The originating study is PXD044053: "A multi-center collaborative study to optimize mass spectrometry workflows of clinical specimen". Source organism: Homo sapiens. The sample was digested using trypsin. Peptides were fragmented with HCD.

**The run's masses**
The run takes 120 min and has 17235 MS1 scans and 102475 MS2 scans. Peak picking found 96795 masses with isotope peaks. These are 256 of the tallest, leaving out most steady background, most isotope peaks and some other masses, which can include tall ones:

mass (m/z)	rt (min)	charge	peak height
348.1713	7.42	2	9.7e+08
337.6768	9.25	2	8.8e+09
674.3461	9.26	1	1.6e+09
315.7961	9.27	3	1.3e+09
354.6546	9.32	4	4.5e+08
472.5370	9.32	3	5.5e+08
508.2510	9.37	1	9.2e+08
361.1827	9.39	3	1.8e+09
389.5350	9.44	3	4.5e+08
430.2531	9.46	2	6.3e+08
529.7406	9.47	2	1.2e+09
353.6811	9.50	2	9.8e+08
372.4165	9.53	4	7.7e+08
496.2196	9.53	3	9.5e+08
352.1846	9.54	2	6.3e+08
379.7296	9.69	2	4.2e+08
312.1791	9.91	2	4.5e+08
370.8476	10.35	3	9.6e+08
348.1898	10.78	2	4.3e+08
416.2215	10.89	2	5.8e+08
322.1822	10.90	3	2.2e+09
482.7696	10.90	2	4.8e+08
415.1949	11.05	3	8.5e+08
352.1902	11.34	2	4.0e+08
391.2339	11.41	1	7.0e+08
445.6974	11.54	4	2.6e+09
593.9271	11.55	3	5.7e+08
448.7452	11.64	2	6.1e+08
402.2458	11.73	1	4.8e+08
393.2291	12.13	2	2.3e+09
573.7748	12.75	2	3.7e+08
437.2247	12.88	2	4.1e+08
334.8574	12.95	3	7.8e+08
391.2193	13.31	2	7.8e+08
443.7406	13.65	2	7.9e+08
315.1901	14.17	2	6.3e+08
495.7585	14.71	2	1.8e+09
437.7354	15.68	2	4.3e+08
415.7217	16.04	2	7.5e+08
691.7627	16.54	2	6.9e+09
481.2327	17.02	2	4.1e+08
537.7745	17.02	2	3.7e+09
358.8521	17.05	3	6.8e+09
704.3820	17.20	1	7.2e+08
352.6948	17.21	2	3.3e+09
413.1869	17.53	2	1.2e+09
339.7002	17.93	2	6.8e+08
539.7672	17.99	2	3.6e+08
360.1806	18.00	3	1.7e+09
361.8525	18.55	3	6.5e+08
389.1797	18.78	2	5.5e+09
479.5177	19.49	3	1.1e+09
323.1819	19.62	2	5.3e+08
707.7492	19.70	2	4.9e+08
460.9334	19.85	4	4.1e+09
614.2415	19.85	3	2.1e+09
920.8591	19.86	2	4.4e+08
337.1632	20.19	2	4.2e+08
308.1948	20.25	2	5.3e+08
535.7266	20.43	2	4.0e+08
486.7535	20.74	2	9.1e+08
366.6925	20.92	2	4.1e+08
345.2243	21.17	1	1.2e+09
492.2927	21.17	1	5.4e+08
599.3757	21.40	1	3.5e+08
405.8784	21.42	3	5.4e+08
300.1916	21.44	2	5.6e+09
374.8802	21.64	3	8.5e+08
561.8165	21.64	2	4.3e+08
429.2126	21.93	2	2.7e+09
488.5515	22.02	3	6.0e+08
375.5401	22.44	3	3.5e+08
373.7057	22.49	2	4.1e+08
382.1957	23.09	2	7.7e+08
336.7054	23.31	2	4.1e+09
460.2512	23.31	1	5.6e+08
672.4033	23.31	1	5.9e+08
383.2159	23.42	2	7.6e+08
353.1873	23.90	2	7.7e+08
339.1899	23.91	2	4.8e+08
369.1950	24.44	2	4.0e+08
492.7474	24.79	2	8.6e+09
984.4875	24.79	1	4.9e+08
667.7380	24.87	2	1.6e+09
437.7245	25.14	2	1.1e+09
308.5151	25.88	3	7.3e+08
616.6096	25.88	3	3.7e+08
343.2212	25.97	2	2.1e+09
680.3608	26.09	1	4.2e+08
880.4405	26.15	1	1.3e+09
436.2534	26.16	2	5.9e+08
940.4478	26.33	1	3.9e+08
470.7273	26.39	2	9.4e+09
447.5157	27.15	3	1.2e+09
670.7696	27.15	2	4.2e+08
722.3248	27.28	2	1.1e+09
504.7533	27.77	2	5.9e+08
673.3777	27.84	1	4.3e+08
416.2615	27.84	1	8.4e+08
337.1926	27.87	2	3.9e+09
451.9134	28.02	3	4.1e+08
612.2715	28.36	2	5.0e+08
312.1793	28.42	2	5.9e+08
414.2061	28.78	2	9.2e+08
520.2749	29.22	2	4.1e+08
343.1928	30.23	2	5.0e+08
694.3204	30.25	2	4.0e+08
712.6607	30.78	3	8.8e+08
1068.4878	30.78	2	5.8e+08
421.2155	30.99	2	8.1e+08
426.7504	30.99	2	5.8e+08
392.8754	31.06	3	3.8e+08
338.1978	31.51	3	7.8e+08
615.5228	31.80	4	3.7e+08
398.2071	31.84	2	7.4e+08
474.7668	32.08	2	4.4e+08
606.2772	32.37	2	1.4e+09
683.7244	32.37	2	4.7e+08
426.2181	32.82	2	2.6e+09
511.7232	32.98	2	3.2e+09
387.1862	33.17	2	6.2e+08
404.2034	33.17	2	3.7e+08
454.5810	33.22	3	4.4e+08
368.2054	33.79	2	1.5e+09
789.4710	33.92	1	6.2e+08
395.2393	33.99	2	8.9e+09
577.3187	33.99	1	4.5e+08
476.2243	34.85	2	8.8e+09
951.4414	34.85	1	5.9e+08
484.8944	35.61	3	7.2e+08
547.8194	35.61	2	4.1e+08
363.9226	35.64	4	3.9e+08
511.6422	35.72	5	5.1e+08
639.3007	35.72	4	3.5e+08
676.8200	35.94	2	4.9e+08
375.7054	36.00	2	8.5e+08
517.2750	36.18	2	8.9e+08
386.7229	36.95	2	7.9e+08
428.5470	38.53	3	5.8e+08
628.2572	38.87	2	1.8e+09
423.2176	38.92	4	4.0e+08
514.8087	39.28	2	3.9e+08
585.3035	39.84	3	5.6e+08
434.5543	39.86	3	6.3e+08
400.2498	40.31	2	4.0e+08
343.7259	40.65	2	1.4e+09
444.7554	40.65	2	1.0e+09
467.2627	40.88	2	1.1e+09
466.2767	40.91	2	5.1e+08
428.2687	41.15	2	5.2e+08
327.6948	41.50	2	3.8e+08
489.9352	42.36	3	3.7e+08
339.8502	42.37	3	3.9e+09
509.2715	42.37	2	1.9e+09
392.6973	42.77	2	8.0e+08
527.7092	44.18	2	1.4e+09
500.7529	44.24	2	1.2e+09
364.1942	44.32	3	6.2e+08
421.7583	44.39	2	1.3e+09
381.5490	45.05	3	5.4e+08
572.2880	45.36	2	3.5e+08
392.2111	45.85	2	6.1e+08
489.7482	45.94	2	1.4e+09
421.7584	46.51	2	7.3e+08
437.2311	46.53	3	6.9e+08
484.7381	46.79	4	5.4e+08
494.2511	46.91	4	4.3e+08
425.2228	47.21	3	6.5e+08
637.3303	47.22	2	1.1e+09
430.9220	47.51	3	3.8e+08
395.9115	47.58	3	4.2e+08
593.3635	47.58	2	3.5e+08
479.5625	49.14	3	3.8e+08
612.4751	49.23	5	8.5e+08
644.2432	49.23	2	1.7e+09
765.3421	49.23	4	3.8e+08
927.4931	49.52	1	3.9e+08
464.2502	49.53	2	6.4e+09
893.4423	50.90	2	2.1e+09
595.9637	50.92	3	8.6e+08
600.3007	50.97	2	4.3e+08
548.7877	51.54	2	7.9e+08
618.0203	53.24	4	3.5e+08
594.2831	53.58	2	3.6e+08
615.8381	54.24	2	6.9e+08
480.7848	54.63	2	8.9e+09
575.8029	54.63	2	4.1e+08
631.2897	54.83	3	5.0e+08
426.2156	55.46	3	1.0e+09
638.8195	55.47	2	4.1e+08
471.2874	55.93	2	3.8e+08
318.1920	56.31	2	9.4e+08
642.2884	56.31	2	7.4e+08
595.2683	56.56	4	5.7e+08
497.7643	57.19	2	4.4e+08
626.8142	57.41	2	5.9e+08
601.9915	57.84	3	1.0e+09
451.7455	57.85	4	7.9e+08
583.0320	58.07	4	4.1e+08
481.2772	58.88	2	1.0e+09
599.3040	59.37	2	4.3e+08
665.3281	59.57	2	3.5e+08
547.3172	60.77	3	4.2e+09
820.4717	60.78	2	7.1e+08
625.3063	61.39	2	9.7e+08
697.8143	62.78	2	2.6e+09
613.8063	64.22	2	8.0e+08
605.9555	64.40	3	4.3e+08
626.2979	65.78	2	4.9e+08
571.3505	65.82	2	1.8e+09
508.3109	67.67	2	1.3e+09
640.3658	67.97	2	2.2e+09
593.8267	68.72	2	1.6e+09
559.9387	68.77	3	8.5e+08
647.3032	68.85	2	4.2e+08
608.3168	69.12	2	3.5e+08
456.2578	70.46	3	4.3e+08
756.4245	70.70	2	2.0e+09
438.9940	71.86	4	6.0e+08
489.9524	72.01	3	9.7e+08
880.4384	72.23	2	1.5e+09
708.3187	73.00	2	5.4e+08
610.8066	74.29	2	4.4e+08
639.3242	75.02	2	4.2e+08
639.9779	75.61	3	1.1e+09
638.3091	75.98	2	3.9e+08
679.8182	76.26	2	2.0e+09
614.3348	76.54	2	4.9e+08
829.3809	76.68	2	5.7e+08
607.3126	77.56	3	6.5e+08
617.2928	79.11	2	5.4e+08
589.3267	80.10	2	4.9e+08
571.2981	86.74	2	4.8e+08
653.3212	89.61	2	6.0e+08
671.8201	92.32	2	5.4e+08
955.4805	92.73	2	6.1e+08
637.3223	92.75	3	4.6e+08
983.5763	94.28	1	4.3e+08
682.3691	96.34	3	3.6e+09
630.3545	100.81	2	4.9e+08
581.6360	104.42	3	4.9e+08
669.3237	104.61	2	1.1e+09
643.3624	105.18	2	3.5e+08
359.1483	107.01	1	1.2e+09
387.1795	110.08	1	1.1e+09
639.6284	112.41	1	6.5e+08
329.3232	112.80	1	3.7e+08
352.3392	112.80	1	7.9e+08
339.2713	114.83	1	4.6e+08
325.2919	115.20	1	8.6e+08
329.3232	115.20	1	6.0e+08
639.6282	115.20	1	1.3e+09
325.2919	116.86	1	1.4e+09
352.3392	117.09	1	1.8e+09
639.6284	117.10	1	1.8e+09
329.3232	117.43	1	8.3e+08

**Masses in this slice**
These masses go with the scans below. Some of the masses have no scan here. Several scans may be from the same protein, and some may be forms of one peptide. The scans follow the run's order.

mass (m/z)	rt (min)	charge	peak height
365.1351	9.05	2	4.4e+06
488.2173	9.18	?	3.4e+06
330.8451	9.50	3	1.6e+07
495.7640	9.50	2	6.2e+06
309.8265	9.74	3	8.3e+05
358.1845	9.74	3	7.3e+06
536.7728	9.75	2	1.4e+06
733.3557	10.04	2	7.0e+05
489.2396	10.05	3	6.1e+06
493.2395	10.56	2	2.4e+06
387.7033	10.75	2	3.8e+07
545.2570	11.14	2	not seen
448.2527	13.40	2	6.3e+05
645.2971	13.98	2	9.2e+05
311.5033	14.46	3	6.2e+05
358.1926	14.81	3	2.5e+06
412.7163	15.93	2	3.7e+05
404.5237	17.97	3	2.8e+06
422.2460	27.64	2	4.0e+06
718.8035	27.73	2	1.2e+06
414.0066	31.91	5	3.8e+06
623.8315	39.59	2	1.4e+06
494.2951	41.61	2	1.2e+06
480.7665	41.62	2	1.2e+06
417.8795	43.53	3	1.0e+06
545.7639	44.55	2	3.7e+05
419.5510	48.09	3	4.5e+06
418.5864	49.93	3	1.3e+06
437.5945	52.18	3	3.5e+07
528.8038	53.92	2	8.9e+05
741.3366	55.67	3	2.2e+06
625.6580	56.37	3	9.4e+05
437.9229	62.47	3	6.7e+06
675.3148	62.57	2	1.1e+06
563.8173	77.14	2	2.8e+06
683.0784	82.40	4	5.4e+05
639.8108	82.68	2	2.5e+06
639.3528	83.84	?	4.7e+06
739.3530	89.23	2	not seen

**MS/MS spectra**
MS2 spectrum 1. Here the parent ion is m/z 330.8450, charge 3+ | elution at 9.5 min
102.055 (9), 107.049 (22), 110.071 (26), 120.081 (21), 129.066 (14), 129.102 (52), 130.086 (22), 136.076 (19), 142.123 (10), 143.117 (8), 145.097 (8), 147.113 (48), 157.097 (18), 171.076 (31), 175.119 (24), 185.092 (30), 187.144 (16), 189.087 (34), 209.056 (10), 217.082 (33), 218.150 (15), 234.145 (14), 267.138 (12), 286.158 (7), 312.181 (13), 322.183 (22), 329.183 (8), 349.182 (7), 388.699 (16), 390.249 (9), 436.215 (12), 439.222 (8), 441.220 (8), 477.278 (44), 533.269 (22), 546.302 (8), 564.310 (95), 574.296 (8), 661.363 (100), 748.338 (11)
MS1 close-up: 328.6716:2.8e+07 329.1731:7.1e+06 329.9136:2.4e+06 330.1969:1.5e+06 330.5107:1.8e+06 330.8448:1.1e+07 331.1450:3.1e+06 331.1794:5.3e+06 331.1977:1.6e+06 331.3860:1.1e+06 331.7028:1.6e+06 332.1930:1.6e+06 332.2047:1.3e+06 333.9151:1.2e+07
Top hit: ITDPSSSRK (prob. 99%)
Identified fragments:
y1-H2O: 129.102
y1-NH3: 130.086
y1: 147.113
internal PS-CO: 157.097
internal PS: 185.092
a2: 187.144
internal TD-CO: 189.087
internal TD: 217.082
y6-H2O++: 322.183
y7++: 388.699
y3: 390.249
y8++: 439.222
y4: 477.278
y5-H2O: 546.302
y5: 564.310
y6: 661.363

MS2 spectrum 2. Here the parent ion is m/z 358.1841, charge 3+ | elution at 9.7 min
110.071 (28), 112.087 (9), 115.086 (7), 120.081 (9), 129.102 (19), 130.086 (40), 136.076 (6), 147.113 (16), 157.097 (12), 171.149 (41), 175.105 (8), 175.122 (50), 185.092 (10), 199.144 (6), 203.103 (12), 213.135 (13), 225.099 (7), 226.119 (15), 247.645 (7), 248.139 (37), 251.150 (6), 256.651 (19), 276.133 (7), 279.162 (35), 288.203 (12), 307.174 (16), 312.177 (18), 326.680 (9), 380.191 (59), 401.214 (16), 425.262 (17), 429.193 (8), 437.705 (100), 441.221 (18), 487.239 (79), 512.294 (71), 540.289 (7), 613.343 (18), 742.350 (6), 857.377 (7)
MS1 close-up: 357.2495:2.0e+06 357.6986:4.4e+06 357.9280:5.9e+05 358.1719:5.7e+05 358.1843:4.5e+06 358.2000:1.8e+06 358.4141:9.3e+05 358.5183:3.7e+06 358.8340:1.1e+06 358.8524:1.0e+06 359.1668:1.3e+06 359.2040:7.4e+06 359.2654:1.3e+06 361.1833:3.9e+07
Top hit: VVDSDRPER (prob. 95%)
Identified fragments:
Imm-R-NH3: 112.087
a2: 171.149
y1: 175.122
b2: 199.144
y4++: 279.162
y6++: 380.191
y3: 401.214
y7-NH3++: 429.193
y7++: 437.705
y8++: 487.239
y4-NH3: 540.289
y6-NH3: 742.350
y7-NH3: 857.377

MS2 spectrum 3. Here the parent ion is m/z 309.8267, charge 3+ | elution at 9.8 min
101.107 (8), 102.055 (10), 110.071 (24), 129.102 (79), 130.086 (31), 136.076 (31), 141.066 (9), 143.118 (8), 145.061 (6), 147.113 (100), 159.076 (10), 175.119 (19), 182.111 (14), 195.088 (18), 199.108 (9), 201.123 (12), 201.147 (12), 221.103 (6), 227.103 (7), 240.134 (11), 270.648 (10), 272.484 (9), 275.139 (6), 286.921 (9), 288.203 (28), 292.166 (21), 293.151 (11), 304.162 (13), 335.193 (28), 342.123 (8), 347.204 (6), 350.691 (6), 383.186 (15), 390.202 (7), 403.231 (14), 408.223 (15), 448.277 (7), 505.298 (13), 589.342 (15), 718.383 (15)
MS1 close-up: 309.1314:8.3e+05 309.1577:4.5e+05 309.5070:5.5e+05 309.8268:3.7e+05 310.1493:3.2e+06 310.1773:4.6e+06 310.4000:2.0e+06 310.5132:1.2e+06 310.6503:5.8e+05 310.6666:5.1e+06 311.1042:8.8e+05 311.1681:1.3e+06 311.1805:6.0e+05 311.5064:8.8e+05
Top hit: GEGTSAHLR (prob. 90%)
Identified fragments:
Imm-E: 102.055
Imm-H: 110.071
a2: 159.076
y1: 175.119
y2: 288.203
y5++: 292.166

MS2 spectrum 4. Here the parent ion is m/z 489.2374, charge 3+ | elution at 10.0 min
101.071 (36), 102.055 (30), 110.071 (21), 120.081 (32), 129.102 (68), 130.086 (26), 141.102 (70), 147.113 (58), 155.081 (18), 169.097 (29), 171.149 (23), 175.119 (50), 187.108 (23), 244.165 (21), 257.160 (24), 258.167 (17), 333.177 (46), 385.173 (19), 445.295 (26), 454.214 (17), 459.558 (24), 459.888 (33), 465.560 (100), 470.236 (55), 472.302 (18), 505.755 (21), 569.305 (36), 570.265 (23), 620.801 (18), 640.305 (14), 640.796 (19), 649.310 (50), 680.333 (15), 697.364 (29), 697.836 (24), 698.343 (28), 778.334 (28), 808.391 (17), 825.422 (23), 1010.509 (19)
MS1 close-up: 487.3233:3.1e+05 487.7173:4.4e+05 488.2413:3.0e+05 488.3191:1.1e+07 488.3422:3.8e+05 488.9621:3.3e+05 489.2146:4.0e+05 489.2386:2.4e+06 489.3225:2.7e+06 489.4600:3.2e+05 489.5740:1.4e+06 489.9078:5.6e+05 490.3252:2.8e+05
Top hit: APGTEGQQQVHGEK (prob. 99%)
Identified fragments:
Imm-Q: 101.071
Imm-E: 102.055
Imm-H: 110.071
y1-H2O: 129.102
y1-NH3: 130.086
a2: 141.102
y1: 147.113
internal PG: 155.081
b2: 169.097
y3: 333.177
internal PGTE: 385.173
y13+++: 465.560
y4: 470.236
y9++: 505.755
y5: 569.305
y11++: 620.801
y12-H2O++: 640.305
y12-NH3++: 640.796
y12++: 649.310
y6-NH3: 680.333
y6: 697.364
y13++: 697.836
y13++ isotope: 698.343
y7-NH3: 808.391
y7: 825.422
y9: 1010.509

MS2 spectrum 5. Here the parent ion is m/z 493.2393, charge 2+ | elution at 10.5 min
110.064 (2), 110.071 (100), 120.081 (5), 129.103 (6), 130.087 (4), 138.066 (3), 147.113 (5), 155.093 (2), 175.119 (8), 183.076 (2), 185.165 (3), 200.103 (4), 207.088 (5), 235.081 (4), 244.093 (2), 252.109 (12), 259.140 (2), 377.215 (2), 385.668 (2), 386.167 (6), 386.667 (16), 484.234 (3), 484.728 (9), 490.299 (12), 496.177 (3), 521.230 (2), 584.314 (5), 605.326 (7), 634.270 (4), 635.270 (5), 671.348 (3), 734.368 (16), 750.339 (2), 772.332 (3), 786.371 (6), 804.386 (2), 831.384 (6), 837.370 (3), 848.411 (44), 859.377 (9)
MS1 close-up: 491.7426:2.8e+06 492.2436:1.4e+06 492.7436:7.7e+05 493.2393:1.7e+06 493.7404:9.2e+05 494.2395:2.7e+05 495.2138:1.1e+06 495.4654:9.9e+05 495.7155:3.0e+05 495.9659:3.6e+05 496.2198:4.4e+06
Top hit: HNEDLTTR (prob. 99%)
Identified fragments:
Imm-H: 110.071
y1: 175.119
b2-NH3: 235.081
internal NE: 244.093
b2: 252.109
y2-NH3: 259.140
y3: 377.215
p-H2O++: 484.234
p-NH3++: 484.728
y4: 490.299
b4: 496.177
y5: 605.326
y6: 734.368
y7-NH3: 831.384
y7: 848.411

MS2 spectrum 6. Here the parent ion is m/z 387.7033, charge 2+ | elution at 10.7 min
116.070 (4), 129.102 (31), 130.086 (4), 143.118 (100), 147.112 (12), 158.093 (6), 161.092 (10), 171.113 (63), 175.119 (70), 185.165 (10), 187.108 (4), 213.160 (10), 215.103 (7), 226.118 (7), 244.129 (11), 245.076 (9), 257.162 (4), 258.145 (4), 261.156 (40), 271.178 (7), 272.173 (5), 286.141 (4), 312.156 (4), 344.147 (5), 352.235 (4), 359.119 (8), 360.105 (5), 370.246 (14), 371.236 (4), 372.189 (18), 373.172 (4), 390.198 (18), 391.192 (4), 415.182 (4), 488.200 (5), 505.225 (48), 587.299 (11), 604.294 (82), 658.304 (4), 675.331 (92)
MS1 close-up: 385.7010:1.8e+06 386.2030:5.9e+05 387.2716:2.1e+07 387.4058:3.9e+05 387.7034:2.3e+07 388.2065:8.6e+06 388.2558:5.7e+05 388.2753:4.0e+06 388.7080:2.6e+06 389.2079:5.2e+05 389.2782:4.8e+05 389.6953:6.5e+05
Top hit: VAVDENK (prob. 99%)
Identified fragments:
y1-H2O: 129.102
y1-NH3: 130.086
a2: 143.118
y1: 147.112
b2: 171.113
internal VD-CO: 187.108
internal VD: 215.103
y2-NH3: 244.129
internal DE: 245.076
y2: 261.156
internal AVD: 286.141
internal VDE: 344.147
internal DEN: 359.119
y3-H2O: 372.189
y3-NH3: 373.172
y3: 390.198
internal AVDE: 415.182
y4-NH3: 488.200
y4: 505.225
y5: 604.294
y6-NH3: 658.304
y6: 675.331

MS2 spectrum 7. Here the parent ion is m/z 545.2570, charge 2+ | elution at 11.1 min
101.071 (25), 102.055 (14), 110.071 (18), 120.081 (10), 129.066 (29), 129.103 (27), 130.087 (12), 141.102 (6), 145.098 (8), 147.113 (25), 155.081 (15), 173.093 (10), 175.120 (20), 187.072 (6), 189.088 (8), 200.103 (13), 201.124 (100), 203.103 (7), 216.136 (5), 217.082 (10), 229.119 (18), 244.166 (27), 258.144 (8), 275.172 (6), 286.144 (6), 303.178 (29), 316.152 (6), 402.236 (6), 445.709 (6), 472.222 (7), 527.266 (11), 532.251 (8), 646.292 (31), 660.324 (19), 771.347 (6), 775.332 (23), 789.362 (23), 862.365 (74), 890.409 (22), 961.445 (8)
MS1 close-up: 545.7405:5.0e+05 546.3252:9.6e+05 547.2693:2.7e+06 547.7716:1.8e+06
Top hit: GAATEEEGTPK (prob. 99%)
Identified fragments:
a2: 101.071
Imm-E: 102.055
b2: 129.066
y1-H2O: 129.103
y1-NH3: 130.087
y1: 147.113
b3: 200.103
y2: 244.166
y4: 402.236
y8++: 445.709
y9-H2O++: 472.222
y6: 660.324
y7-H2O: 771.347
y7: 789.362
y8: 890.409
y9: 961.445

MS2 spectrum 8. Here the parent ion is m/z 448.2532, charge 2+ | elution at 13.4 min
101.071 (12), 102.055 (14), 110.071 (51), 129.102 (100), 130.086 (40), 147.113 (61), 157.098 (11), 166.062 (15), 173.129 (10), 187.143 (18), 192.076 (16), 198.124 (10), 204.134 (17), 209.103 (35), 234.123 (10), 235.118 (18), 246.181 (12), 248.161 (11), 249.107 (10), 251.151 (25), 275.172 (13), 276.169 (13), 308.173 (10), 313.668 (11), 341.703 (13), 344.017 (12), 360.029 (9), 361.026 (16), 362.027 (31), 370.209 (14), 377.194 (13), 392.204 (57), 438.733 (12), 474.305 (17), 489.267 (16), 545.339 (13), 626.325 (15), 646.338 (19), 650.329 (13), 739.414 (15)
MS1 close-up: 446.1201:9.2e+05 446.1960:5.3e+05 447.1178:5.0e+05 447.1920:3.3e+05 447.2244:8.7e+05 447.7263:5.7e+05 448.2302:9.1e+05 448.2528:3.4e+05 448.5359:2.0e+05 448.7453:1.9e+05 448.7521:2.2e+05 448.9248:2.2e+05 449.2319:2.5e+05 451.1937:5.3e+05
Top hit: GVLHNEVK (prob. 85%)
Identified fragments:
Imm-E: 102.055
Imm-H: 110.071
a2: 129.102
y1-NH3: 130.086
y1: 147.113
b2: 157.098
y2: 246.181
internal LH: 251.151
y5++: 313.668
y6++: 370.209
y4: 489.267
y5: 626.325
b6: 650.329
y6: 739.414

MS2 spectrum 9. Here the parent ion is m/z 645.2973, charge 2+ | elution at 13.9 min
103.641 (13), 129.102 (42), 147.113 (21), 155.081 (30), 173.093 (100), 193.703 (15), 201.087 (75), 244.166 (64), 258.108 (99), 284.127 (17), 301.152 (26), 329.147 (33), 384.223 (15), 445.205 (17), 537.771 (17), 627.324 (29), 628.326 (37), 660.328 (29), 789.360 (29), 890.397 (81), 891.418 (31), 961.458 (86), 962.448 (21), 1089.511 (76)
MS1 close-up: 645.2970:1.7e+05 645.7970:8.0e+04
Compared with scan 7, this peptide measures about 200.08 Da heavier. The peaks in common include scan 7's y1, y2, y6, y7, y8 and y9. Shifted by that mass: that scan's b2 to 329.147 (b4 here).
Top hit: AEGAATEEEGTPK (prob. 99%)
Identified fragments:
y1-H2O: 129.102
y1: 147.113
a2: 173.093
b2: 201.087
y2: 244.166
b3: 258.108
a4: 301.152
b4: 329.147
y4-H2O: 384.223
y6: 660.328
y7: 789.360
y8: 890.397
y9: 961.458
y11: 1089.511

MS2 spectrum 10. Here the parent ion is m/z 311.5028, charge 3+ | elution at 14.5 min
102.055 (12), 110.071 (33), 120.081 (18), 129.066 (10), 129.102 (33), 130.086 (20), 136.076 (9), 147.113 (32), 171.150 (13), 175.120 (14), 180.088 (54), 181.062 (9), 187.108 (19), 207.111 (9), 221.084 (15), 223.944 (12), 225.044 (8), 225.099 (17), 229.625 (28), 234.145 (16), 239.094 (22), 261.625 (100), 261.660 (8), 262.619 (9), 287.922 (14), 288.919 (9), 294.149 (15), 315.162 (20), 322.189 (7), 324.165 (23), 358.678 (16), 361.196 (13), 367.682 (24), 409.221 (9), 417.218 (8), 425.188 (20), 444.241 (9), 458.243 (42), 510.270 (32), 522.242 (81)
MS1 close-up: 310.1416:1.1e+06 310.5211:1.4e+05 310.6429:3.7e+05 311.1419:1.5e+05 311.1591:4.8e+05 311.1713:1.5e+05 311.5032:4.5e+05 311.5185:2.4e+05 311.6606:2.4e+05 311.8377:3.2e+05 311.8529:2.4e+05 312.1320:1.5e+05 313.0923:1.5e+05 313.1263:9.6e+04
Top hit: VVSHTSFR (prob. 99%)
Identified fragments:
Imm-H: 110.071
Imm-F: 120.081
a2: 171.150
y1: 175.120
y5-H2O++: 315.162
y2: 322.189
y5++: 324.165
y6-H2O++: 358.678
y6++: 367.682
y3: 409.221
y7++: 417.218
y4: 510.270

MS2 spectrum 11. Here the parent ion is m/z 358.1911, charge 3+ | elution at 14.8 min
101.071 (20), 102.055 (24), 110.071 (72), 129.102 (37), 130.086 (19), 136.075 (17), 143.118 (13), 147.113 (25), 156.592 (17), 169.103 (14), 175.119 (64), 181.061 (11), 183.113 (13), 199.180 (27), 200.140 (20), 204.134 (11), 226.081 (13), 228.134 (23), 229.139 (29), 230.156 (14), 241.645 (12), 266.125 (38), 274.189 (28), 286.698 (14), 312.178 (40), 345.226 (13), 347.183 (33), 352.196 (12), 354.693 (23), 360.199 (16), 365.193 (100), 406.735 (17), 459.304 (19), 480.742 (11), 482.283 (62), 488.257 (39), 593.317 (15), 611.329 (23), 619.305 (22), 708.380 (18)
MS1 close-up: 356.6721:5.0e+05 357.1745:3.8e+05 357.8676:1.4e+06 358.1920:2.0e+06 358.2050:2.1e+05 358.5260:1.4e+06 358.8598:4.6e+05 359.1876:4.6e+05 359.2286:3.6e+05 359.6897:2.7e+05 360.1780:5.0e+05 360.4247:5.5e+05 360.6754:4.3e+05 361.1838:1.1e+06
Top hit: HQVPEGLHR (prob. 90%)
Identified fragments:
Imm-Q: 101.071
Imm-E: 102.055
Imm-H: 110.071
y2++: 156.592
y1: 175.119
internal QV-CO: 200.140
internal QV: 228.134
y4++: 241.645
b2: 266.125
y2: 312.178
b3-H2O: 347.183
y6++: 354.693
b3: 365.193
y4: 482.283
y5-H2O: 593.317
y5: 611.329
y6: 708.380

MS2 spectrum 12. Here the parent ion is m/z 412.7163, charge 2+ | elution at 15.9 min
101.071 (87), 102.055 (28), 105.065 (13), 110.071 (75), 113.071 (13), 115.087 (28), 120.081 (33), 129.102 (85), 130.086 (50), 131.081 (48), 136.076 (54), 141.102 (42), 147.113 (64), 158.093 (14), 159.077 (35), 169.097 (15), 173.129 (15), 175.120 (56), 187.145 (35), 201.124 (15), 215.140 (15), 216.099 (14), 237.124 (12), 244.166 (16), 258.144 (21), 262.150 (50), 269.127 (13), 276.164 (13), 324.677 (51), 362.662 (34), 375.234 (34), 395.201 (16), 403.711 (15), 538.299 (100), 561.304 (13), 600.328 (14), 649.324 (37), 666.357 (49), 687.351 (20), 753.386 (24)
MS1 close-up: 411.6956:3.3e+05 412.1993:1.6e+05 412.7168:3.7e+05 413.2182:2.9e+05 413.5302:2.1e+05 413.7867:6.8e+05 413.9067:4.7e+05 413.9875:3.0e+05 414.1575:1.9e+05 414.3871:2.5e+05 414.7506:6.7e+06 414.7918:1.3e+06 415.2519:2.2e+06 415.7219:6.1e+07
Top hit: ASQYLSR (prob. 98%)
Identified fragments:
Imm-Q: 101.071
a2: 131.081
Imm-Y: 136.076
y1-NH3: 158.093
b2: 159.077
internal LS-CO: 173.129
y1: 175.120
internal LS: 201.124
internal SQ: 216.099
y2: 262.150
b3-H2O: 269.127
y5-H2O++: 324.677
y3: 375.234
p-H2O++: 403.711
y4: 538.299
y5-NH3: 649.324
y5: 666.357
y6: 753.386

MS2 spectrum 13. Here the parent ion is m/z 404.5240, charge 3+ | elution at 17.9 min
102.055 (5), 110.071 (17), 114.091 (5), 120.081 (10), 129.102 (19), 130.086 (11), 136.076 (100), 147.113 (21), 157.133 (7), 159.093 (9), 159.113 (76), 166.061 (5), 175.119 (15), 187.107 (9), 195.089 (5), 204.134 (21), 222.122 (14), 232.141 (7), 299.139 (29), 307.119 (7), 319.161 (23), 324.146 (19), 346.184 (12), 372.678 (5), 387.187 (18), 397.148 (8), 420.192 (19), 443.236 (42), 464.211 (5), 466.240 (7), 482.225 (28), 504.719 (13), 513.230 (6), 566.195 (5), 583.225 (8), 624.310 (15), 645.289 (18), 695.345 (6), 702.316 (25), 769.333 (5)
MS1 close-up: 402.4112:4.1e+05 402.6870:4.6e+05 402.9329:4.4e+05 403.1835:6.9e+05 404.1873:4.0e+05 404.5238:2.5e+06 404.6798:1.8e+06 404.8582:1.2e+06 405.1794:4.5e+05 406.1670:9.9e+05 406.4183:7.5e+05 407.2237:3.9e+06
Top hit: SVWHGSDPNGR (prob. 99%)
Identified fragments:
Imm-H: 110.071
Imm-W: 159.093
a2: 159.113
y1: 175.119
b2: 187.107
internal HG: 195.089
y4++: 222.122
y2: 232.141
internal WH: 324.146
y3: 346.184
internal HGSD: 397.148
y8++: 420.192
y4: 443.236
y9-NH3++: 504.719
y9++: 513.230
y6: 645.289
y7: 702.316
b7: 769.333

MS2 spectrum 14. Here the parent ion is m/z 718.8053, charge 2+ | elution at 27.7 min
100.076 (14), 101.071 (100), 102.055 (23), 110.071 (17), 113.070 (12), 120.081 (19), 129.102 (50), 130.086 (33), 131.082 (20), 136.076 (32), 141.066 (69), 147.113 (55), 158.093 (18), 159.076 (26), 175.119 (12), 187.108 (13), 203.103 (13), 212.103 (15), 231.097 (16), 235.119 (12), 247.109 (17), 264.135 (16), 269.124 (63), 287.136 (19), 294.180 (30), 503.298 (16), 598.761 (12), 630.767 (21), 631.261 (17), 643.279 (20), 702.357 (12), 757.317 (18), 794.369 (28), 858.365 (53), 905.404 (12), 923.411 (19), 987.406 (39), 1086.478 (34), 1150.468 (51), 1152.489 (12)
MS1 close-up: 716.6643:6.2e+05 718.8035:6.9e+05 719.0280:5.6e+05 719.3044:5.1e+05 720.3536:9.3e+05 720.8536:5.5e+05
Top hit: GTQYETNSM(ox)DFK (prob. 99%)
Identified fragments:
Imm-Q: 101.071
Imm-E: 102.055
Imm-F: 120.081
y1-H2O: 129.102
y1-NH3: 130.086
a2: 131.082
Imm-Y: 136.076
b2-H2O: 141.066
y1: 147.113
b2: 159.076
internal ET-CO: 203.103
internal ET: 231.097
b3-H2O: 269.124
b3: 287.136
y2: 294.180
y10-H2O++: 630.767
y10-NH3++: 631.261
y5: 643.279
y6: 757.317
y7-CH4SO: 794.369
y7: 858.365
y8-CH4SO: 923.411
y8: 987.406
y9-CH4SO: 1086.478
y9: 1150.468

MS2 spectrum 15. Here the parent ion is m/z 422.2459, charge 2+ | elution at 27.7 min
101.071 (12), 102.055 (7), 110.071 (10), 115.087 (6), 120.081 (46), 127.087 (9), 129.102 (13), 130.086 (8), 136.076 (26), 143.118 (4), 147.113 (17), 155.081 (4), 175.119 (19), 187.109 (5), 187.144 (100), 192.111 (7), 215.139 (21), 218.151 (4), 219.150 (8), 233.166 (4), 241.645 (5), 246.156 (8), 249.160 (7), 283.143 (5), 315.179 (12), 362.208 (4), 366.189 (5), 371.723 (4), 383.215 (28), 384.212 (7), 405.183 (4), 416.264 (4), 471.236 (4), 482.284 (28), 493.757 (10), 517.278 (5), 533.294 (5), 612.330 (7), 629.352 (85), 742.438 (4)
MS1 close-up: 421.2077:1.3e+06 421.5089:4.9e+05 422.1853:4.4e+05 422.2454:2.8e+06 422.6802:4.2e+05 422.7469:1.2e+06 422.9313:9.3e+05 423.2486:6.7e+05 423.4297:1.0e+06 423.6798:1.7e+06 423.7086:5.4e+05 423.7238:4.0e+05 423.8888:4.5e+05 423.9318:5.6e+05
Top hit: TLFVHAR (prob. 99%)
Identified fragments:
Imm-H: 110.071
Imm-F: 120.081
y1: 175.119
a2: 187.144
b2: 215.139
y4++: 241.645
y2: 246.156
y5++: 315.179
b3: 362.208
y3-NH3: 366.189
y6++: 371.723
y3: 383.215
y4: 482.284
y5-NH3: 612.330
y5: 629.352
y6: 742.438

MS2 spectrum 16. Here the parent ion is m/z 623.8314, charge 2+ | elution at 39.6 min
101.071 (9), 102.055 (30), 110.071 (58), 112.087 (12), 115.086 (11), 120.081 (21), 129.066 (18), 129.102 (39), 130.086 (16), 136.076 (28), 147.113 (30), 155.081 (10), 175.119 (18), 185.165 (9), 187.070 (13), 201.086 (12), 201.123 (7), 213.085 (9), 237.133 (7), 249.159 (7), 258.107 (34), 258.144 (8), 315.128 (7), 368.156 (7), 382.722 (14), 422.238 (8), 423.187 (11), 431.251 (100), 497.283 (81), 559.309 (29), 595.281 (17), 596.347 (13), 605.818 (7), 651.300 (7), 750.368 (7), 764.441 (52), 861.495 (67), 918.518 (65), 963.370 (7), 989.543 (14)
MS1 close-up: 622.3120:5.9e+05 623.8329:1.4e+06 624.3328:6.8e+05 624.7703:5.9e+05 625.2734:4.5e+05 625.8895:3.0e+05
Top hit: AGEAGPPAVPGPAR (prob. 99%)
Identified fragments:
a2: 101.071
Imm-E: 102.055
Imm-R-NH3: 112.087
b2: 129.066
internal GP: 155.081
y1: 175.119
internal GE: 187.070
internal EA: 201.086
b3: 258.107
internal GEAG: 315.128
b5-H2O: 368.156
y8++: 382.722
internal PAVPG: 422.238
y9++: 431.251
y5: 497.283
y6: 596.347
b8: 651.300
b9: 750.368
y8: 764.441
y9: 861.495
y10: 918.518
y11: 989.543

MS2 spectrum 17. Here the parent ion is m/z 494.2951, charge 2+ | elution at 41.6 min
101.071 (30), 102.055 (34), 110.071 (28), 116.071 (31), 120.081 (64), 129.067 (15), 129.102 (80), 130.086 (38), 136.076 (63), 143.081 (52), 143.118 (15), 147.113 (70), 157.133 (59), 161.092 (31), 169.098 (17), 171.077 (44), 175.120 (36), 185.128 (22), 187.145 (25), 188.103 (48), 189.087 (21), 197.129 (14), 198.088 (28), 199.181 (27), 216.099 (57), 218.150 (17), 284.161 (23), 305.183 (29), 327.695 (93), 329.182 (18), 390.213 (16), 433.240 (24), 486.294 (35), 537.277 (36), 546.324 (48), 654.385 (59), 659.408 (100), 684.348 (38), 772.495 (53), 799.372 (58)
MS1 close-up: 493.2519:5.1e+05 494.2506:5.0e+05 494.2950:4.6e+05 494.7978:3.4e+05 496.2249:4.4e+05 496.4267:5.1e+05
Top hit: NTILLQSAK (prob. 99%)
Identified fragments:
Imm-Q: 101.071
y1-H2O: 129.102
y1-NH3: 130.086
y1: 147.113
a2: 188.103
b2-H2O: 198.088
b2: 216.099
y2: 218.150
y3: 305.183
b3: 329.182
y4: 433.240
y5: 546.324
y6: 659.408
y7: 772.495

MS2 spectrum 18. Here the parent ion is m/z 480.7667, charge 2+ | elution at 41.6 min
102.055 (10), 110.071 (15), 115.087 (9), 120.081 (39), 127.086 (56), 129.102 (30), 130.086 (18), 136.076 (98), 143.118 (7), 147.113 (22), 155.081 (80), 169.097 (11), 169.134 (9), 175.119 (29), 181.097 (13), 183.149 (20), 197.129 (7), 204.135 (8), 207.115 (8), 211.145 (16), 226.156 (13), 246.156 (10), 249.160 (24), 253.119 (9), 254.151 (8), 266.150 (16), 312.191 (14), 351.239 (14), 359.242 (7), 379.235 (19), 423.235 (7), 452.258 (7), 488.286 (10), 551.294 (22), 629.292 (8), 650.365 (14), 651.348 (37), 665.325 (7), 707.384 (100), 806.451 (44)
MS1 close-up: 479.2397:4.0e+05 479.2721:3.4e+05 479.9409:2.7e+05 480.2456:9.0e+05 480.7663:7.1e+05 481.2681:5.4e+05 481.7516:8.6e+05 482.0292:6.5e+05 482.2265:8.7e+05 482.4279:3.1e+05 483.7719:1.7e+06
Top hit: GPVGVQTFR (prob. 99%)
Identified fragments:
Imm-F: 120.081
a2: 127.086
b2: 155.081
internal PV-CO: 169.134
y1: 175.119
internal PV: 197.129
a3: 226.156
b3: 254.151
y3: 423.235
y8++: 452.258
y4: 551.294
y5: 650.365
y6: 707.384
y7: 806.451

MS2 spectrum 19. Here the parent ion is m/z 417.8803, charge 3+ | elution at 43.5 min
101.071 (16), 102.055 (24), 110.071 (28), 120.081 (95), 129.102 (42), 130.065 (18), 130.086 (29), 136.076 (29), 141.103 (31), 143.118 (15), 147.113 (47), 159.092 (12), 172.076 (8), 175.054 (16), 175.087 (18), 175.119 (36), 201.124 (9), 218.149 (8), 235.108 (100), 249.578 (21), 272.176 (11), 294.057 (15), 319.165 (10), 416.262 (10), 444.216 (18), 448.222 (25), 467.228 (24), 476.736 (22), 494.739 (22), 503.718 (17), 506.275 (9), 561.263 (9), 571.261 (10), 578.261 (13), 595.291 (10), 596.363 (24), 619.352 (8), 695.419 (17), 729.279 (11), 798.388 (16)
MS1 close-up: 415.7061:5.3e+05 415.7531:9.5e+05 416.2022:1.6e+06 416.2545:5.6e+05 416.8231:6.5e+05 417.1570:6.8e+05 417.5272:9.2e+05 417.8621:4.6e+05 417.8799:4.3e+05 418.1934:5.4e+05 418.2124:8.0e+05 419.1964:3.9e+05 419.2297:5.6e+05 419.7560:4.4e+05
Top hit: IWGPGGLDHSGR (prob. 99%)
Identified fragments:
Imm-H: 110.071
Imm-W: 159.092
y1: 175.119
a2: 272.176
y9++: 448.222
b9++: 467.228
y10++: 476.736
y11-NH3++: 561.263
y5: 571.261
y8: 798.388

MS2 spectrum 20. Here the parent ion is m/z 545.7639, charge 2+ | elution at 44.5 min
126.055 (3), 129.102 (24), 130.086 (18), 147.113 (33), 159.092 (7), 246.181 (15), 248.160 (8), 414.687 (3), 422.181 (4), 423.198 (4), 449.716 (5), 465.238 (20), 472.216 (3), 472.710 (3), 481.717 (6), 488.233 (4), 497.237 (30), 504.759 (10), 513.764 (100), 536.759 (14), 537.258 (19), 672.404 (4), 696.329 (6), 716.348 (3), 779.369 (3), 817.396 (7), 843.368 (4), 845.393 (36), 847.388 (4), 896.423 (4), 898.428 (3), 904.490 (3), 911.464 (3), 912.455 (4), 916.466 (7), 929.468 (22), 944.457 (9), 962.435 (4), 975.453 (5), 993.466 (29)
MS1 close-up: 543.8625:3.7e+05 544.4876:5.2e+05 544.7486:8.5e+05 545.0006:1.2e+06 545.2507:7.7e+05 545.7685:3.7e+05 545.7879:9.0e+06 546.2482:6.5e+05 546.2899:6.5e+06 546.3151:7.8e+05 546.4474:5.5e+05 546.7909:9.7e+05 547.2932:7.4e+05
Top hit: PPSREEM(ox)TK (prob. 99%)
Identified fragments:
y1-H2O: 129.102
y1-NH3: 130.086
y1: 147.113
y2: 248.160
y8-CH4SO++: 465.238
b8++: 472.710
y8-H2O++: 488.233
y8++: 497.237
p-CH4SO++: 513.764
p-H2O++: 536.759
b6: 696.329
b7-CH4SO: 779.369
b7: 843.368
y8-CH4SO: 929.468
y8-H2O: 975.453
y8: 993.466

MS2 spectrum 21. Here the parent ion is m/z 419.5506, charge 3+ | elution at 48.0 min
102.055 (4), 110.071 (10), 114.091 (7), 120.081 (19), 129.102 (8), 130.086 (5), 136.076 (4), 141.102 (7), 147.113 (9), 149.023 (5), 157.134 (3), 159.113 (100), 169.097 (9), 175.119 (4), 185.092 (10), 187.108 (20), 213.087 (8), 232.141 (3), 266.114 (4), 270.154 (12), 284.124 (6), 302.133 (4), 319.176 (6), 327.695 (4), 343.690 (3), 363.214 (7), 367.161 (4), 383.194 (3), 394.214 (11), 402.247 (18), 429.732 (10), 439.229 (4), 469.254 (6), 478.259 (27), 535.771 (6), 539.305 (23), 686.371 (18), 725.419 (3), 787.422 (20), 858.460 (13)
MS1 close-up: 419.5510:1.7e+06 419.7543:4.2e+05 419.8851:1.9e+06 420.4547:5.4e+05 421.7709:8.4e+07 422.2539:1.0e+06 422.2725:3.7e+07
Top hit: SVDPATFHGLGR (prob. 99%)
Identified fragments:
Imm-H: 110.071
Imm-F: 120.081
a2: 159.113
b2-H2O: 169.097
y1: 175.119
internal DP-CO: 185.092
b2: 187.108
internal DP: 213.087
y2: 232.141
y5++: 270.154
b3-H2O: 284.124
b3: 302.133
y9+++: 319.176
y6++: 343.690
internal VDPA: 383.194
y7++: 394.214
y4: 402.247
y8++: 429.732
y9-H2O++: 469.254
y9++: 478.259
y10++: 535.771
y5: 539.305
y6: 686.371
y7: 787.422
y8: 858.460

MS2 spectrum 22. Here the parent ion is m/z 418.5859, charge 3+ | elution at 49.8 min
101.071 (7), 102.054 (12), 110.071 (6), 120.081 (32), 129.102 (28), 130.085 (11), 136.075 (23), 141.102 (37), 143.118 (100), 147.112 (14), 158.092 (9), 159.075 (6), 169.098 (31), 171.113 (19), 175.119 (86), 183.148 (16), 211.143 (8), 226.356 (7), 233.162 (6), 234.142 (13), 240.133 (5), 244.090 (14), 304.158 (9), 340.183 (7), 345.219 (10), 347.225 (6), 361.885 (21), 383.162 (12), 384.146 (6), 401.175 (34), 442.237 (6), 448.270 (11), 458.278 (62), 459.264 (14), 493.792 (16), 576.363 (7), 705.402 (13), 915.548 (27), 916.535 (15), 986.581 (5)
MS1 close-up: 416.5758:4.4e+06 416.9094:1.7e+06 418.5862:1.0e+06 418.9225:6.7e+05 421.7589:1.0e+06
Top hit: GLPAPIEKTISK (prob. 99%)
Identified fragments:
Imm-E: 102.054
y1-H2O: 129.102
y1-NH3: 130.085
a2: 143.118
y1: 147.112
b2: 171.113
y2: 234.142
internal PIE: 340.183
y3: 347.225
y4: 448.270
y8++: 458.278
y9++: 493.792
y5: 576.363
y6: 705.402
y8: 915.548
y9: 986.581

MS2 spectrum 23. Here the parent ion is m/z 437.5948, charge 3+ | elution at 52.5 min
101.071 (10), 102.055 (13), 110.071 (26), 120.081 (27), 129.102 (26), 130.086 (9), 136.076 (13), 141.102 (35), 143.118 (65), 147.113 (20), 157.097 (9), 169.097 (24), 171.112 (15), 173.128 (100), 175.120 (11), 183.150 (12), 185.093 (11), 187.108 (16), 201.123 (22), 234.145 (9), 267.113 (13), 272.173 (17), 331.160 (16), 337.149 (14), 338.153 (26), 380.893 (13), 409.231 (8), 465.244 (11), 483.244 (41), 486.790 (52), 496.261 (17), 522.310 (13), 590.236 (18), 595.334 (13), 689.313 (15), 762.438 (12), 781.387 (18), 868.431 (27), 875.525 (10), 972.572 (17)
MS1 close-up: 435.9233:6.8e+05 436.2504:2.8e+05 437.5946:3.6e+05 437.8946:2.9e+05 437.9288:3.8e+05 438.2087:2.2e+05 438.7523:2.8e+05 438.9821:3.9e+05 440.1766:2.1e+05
Compared with scan 22, this peptide measures about 57.03 Da heavier. Shared peaks include that scan's b2, y1 and y2. Moved by the same mass, divided by the ion's charge: scan 22's y6 to 762.438, y8 to 972.572, y8++ to 486.790, y9++ to 522.310.
Top hit: GLPAPIEK(cam)TISK (prob. 70%) / GLPAPIE(cam)KTISK (prob. 5%)
Same sequence; the site is what is uncertain.
Identified fragments (first sequence):
Imm-E: 102.055
y1-H2O: 129.102
y1-NH3: 130.086
a2: 143.118
y1: 147.113
b2: 171.112
y2: 234.145
y10+++: 380.893
y8++: 486.790
y9++: 522.310
y6: 762.438
y7: 875.525
y8: 972.572

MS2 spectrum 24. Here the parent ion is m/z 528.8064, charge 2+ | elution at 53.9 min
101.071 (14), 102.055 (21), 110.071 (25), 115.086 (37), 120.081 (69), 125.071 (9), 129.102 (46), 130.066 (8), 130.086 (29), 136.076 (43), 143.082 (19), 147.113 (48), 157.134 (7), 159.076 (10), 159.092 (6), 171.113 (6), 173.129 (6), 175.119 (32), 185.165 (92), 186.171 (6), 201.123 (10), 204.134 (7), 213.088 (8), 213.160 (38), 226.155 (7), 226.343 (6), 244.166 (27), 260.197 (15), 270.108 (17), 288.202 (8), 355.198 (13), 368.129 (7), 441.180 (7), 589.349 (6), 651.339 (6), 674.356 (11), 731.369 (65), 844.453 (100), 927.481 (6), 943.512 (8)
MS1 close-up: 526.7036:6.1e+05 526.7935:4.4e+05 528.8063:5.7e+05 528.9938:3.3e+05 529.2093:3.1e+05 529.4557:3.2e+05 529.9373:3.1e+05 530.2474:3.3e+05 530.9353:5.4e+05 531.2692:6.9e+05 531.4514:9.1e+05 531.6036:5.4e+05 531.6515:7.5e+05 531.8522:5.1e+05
Top hit: LVLGQEELR (prob. 99%)
Identified fragments:
Imm-Q: 101.071
Imm-E: 102.055
y1: 175.119
a2: 185.165
b2: 213.160
y2: 288.202
y5: 674.356
y6: 731.369
y7: 844.453
y8: 943.512

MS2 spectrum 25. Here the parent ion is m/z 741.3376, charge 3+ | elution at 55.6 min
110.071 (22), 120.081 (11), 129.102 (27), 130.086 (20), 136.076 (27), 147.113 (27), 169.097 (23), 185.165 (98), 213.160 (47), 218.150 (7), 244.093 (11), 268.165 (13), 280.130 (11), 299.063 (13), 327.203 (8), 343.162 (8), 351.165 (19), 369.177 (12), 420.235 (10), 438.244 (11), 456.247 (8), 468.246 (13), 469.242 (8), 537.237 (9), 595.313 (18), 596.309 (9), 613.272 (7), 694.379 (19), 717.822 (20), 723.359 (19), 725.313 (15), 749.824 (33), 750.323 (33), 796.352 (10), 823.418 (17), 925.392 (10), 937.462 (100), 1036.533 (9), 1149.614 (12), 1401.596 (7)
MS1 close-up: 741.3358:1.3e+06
Top hit: EAPAVPSAPPSYEEATSGEGM(ox)K via the M+1 peak (prob. 90%)
Identified fragments:
y1-H2O: 129.102
y1-NH3: 130.086
Imm-Y: 136.076
y1: 147.113
internal GEG: 244.093
internal PAV: 268.165
b3-H2O: 280.130
y3: 351.165
b4: 369.177
b5: 468.246
y5: 537.237
y14-CH4SO++: 717.822
b8: 723.359
y7: 725.313
y14++: 749.824
y14++ isotope: 750.323
y8: 796.352
y9: 925.392
y13: 1401.596

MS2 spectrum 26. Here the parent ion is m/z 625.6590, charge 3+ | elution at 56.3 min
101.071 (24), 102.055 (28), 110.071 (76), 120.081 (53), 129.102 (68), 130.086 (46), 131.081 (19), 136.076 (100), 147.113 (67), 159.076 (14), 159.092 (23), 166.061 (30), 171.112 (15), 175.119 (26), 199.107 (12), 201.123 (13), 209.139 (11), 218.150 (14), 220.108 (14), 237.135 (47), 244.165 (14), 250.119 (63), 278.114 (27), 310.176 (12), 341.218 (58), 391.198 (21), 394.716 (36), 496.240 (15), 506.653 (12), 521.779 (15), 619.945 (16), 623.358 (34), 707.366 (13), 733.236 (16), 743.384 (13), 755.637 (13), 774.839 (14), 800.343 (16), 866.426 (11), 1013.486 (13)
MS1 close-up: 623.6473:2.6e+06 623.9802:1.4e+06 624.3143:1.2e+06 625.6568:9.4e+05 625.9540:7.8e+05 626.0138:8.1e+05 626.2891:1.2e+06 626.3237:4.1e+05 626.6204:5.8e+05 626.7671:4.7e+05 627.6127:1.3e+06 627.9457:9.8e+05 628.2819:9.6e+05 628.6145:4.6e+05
Top hit: NYLAWYQQK(cam)PGQPPK (prob. 70%)
Identified fragments:
Imm-Q: 101.071
y1-H2O: 129.102
y1-NH3: 130.086
Imm-Y: 136.076
y1: 147.113
Imm-W: 159.092
y3++: 171.112
y2: 244.165
a2: 250.119
b2: 278.114
y3: 341.218
b3: 391.198
y11++: 707.366

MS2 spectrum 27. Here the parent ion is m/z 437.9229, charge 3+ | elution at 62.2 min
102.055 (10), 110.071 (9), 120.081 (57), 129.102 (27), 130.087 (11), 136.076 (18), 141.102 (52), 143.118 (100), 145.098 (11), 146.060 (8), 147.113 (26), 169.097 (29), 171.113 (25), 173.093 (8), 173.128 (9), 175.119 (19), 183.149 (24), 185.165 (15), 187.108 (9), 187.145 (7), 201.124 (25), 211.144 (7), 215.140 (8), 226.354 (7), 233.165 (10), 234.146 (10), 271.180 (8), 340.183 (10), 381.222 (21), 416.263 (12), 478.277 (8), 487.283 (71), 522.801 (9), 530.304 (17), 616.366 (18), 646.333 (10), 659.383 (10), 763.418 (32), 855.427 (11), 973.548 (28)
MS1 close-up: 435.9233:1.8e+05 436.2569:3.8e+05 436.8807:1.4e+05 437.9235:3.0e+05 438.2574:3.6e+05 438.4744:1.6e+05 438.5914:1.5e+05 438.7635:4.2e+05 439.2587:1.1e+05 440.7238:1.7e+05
Against scan 22, this peptide measures about 58.01 Da heavier. The peaks in common include that scan's b2, y1 and y2. Moved by the same mass, divided by the ion's charge: that scan's y6 to 763.418, y8++ to 487.283, y9++ to 522.801.
Top hit: GLPAPIEK(cm)TISK (prob. 70%)
Identified fragments:
Imm-E: 102.055
y1-H2O: 129.102
y1-NH3: 130.087
internal PA-CO: 141.102
a2: 143.118
y1: 147.113
internal PA: 169.097
b2: 171.113
internal IS-CO: 173.128
internal LP-CO: 183.149
internal TI-CO: 187.145
internal IS: 201.124
internal LP: 211.144
internal TI: 215.140
y2: 234.146
y10+++: 381.222
y8-H2O++: 478.277
y8++: 487.283
y9++: 522.801
y5-H2O: 616.366
y6: 763.418

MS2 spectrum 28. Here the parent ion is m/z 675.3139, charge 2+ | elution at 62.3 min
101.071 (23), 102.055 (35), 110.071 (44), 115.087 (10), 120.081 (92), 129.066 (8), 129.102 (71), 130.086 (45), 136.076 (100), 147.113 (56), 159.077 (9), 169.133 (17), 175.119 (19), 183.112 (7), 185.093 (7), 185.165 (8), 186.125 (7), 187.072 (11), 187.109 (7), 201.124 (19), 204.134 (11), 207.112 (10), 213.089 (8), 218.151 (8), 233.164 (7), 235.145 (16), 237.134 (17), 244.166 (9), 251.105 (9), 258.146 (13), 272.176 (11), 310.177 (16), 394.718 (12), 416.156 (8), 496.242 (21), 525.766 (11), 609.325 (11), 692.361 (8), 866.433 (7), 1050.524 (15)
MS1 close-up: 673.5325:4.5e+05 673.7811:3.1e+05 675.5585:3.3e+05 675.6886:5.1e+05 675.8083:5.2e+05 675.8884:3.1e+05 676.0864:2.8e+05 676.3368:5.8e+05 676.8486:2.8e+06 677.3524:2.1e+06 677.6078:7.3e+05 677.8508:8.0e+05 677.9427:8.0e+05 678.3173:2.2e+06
Top hit: not identified

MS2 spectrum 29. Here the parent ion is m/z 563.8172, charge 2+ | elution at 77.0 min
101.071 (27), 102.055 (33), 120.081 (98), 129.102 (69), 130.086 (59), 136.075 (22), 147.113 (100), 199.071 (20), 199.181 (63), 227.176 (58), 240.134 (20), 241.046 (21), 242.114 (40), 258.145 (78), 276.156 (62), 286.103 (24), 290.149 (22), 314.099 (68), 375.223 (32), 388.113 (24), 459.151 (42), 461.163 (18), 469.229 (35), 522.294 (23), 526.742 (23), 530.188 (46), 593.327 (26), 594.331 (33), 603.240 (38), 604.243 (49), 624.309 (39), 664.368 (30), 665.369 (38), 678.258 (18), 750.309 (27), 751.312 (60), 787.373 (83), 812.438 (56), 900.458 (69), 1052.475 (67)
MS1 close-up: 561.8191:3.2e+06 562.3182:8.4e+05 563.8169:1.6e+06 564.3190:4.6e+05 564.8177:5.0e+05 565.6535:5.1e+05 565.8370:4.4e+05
Top hit: LLIYW(kyn)ASTR (prob. 35%)
Identified fragments:
Imm-Y: 136.075
a2: 199.181
b2: 227.176
y5: 624.309
y6: 787.373
y7: 900.458

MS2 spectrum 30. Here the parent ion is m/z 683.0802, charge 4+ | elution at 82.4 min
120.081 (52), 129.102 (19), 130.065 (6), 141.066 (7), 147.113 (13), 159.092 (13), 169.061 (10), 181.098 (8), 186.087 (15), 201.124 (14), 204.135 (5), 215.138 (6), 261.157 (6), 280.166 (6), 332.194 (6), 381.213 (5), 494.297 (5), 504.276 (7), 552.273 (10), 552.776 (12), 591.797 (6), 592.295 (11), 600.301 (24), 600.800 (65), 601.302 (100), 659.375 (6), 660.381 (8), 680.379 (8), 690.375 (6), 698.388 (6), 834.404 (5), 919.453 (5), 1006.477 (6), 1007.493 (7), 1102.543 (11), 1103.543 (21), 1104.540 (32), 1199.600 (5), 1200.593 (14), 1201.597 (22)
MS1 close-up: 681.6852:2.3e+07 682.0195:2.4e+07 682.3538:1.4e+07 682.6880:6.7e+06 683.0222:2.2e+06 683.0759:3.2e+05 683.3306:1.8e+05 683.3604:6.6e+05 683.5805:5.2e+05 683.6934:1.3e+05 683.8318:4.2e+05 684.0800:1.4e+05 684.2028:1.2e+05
Top hit: TEAGKPESSTPTGEPGPM(ox)ASSPEPAVAK via the M+3 peak (prob. 35%) / TEAGKPESSTPTGEPGPMASSP(ox)EPAVAK via the M+3 peak (prob. 10%) / TEAGKPESSTPTGEPGPMASSPEP(ox)AVAK via the M+3 peak (prob. 10%)
Same sequence; the site is what is uncertain.
Identified fragments (first sequence):
y1-H2O: 129.102
y1: 147.113
y2-NH3: 201.124
y11++: 552.273
y11++ isotope: 552.776
y12-H2O++: 591.797
y12-H2O++ isotope: 592.295
y12++: 600.800
y12++ isotope: 601.302
y11: 1103.543
y11 isotope: 1104.540
y12: 1200.593
y12 isotope: 1201.597

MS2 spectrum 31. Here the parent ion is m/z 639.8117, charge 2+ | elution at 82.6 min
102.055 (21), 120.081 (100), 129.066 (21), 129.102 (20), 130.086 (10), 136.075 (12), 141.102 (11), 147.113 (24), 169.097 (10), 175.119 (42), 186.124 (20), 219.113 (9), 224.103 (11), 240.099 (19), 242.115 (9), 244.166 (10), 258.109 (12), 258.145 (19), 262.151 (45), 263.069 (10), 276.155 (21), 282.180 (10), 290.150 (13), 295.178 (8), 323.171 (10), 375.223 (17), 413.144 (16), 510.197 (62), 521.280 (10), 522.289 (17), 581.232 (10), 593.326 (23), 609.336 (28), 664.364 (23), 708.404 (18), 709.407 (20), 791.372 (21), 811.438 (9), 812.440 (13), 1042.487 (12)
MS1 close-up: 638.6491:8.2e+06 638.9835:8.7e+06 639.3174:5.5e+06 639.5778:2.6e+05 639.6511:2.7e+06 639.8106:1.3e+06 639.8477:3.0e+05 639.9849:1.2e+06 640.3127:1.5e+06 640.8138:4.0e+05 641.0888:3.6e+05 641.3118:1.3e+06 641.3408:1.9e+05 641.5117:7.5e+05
Top hit: GPSVFPLAPC(triox)SR (prob. 90%)
Identified fragments:
Imm-F: 120.081
internal AP-CO: 141.102
internal AP: 169.097
y1: 175.119
b3-H2O: 224.103
b3: 242.115
y2: 262.151
internal PLA: 282.180
b4-H2O: 323.171
y3: 413.144
y4: 510.197
y5: 581.232
y7: 791.372

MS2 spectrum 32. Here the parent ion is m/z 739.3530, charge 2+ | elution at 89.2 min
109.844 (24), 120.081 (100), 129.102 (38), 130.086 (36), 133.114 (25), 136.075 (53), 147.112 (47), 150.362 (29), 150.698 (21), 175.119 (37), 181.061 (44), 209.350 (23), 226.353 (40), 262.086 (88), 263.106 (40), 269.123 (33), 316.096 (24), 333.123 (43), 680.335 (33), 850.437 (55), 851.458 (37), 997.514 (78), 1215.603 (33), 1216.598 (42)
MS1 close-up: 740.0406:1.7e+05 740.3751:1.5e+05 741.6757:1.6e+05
Top hit: NM(ox)AFFGLTEFQR via the M+1 peak (prob. 99%)
Identified fragments:
Imm-F: 120.081
y1: 175.119
b2: 262.086
b3-CH4SO: 269.123
b3-NH3: 316.096
b3: 333.123
y5: 680.335
y7: 850.437
y8: 997.514
y10: 1215.603
y10 isotope: 1216.598

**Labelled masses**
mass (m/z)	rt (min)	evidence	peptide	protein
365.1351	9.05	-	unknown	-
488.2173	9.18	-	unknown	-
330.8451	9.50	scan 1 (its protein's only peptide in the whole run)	ITDPSSSRK	LY6H (rests on one peptide)
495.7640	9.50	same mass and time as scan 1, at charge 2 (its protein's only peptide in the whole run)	ITDPSSSRK	LY6H (rests on one peptide)
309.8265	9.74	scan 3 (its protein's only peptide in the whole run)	GEGTSAHLR	BST1 (rests on one peptide)
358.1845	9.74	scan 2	VVDSDRPER	CDH13
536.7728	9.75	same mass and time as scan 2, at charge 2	VVDSDRPER	CDH13
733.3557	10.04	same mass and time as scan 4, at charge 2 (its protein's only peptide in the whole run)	APGTEGQQQVHGEK	FAIM2 (rests on one peptide)
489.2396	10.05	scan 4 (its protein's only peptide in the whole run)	APGTEGQQQVHGEK	FAIM2 (rests on one peptide)
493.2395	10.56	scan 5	HNEDLTTR	CDH4
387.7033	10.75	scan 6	VAVDENK	ECRG4
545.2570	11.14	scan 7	GAATEEEGTPK	BASP1
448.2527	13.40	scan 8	GVLHNEVK	PRG4
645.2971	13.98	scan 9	AEGAATEEEGTPK	BASP1
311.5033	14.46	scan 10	VVSHTSFR	CEMIP
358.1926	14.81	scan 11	HQVPEGLHR	CDH15
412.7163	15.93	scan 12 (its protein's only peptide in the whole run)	ASQYLSR	SOWAHC (rests on one peptide)
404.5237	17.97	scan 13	SVWHGSDPNGR	COL18A1
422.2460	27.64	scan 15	TLFVHAR	CDH13
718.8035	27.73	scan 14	GTQYETNSM(ox)DFK	CDH4
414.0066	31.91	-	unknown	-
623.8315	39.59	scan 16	AGEAGPPAVPGPAR	HS6ST3
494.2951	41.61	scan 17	NTILLQSAK	HS6ST3
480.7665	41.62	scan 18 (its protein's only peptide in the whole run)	GPVGVQTFR	LAIR1 (or a close relative) (rests on one peptide)
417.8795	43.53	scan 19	IWGPGGLDHSGR	CEMIP
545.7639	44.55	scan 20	PPSREEM(ox)TK	IGHG2 (or a close relative)
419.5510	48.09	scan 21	SVDPATFHGLGR	RTN4R
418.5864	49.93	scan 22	GLPAPIEKTISK	IGHG2
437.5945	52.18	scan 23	GLPAPIEK(cam)TISK (uncertain)	IGHG2, if the peptide is right
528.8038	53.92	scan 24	LVLGQEELR	CSPG4
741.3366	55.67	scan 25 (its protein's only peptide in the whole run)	EAPAVPSAPPSYEEATSGEGM(ox)K via the M+1 peak	FAIM2 (rests on one peptide)
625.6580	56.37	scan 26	NYLAWYQQK(cam)PGQPPK (uncertain)	IGKV4-1, if the peptide is right
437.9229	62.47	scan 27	GLPAPIEK(cm)TISK (uncertain)	IGHG2, if the peptide is right
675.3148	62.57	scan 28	unknown	-
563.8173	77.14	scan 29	LLIYW(kyn)ASTR (only a guess)	IGKV4-1, if the peptide is right
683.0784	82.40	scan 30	TEAGKPESSTPTGEPGPM(ox)ASSPEPAVAK via the M+3 peak (only a guess)	CSPG4, if the peptide is right
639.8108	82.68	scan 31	GPSVFPLAPC(triox)SR	IGHG2 (or a close relative)
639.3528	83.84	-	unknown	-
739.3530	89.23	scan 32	NM(ox)AFFGLTEFQR via the M+1 peak	HS6ST3

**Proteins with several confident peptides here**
- Scans 2 and 15: 2 peptides of Cadherin-13 (CDH13, P55290). These scans cover residues 93-99 and 162-170 of its 713 residues.
- Scans 4 and 25: 2 peptides of Protein lifeguard 2 (FAIM2, Q9BWQ8). These scans cover residues 12-25 and 27-48 of its 316 residues.
- Scans 5 and 14: 2 peptides of Cadherin-4 (CDH4, P55283). These scans cover residues 21-28 and 67-78 of its 916 residues.
- Scans 7 and 9: 2 peptides of Brain acid soluble protein 1 (BASP1, P80723). These scans cover residues 26-38 of its 227 residues.
- Scans 10 and 19: 2 peptides of Cell migration-inducing and hyaluronan-binding protein (CEMIP, Q8WUJ3). These scans cover residues 854-865 and 1258-1265 of its 1361 residues.
- Scans 16, 17 and 32: 3 peptides of Heparan-sulfate 6-O-sulfotransferase 3 (HS6ST3, Q8IZP7). These scans cover residues 43-56, 334-342 and 347-358 of its 471 residues.
- Scans 20, 22 and 31: 3 peptides of Immunoglobulin heavy constant gamma 2 (IGHG2, P01859). These scans cover residues 5-16, 206-217 and 231-239 of its 395 residues. 2 of the peptides could also come from a close relative. Scans 23 and 27 may belong here too.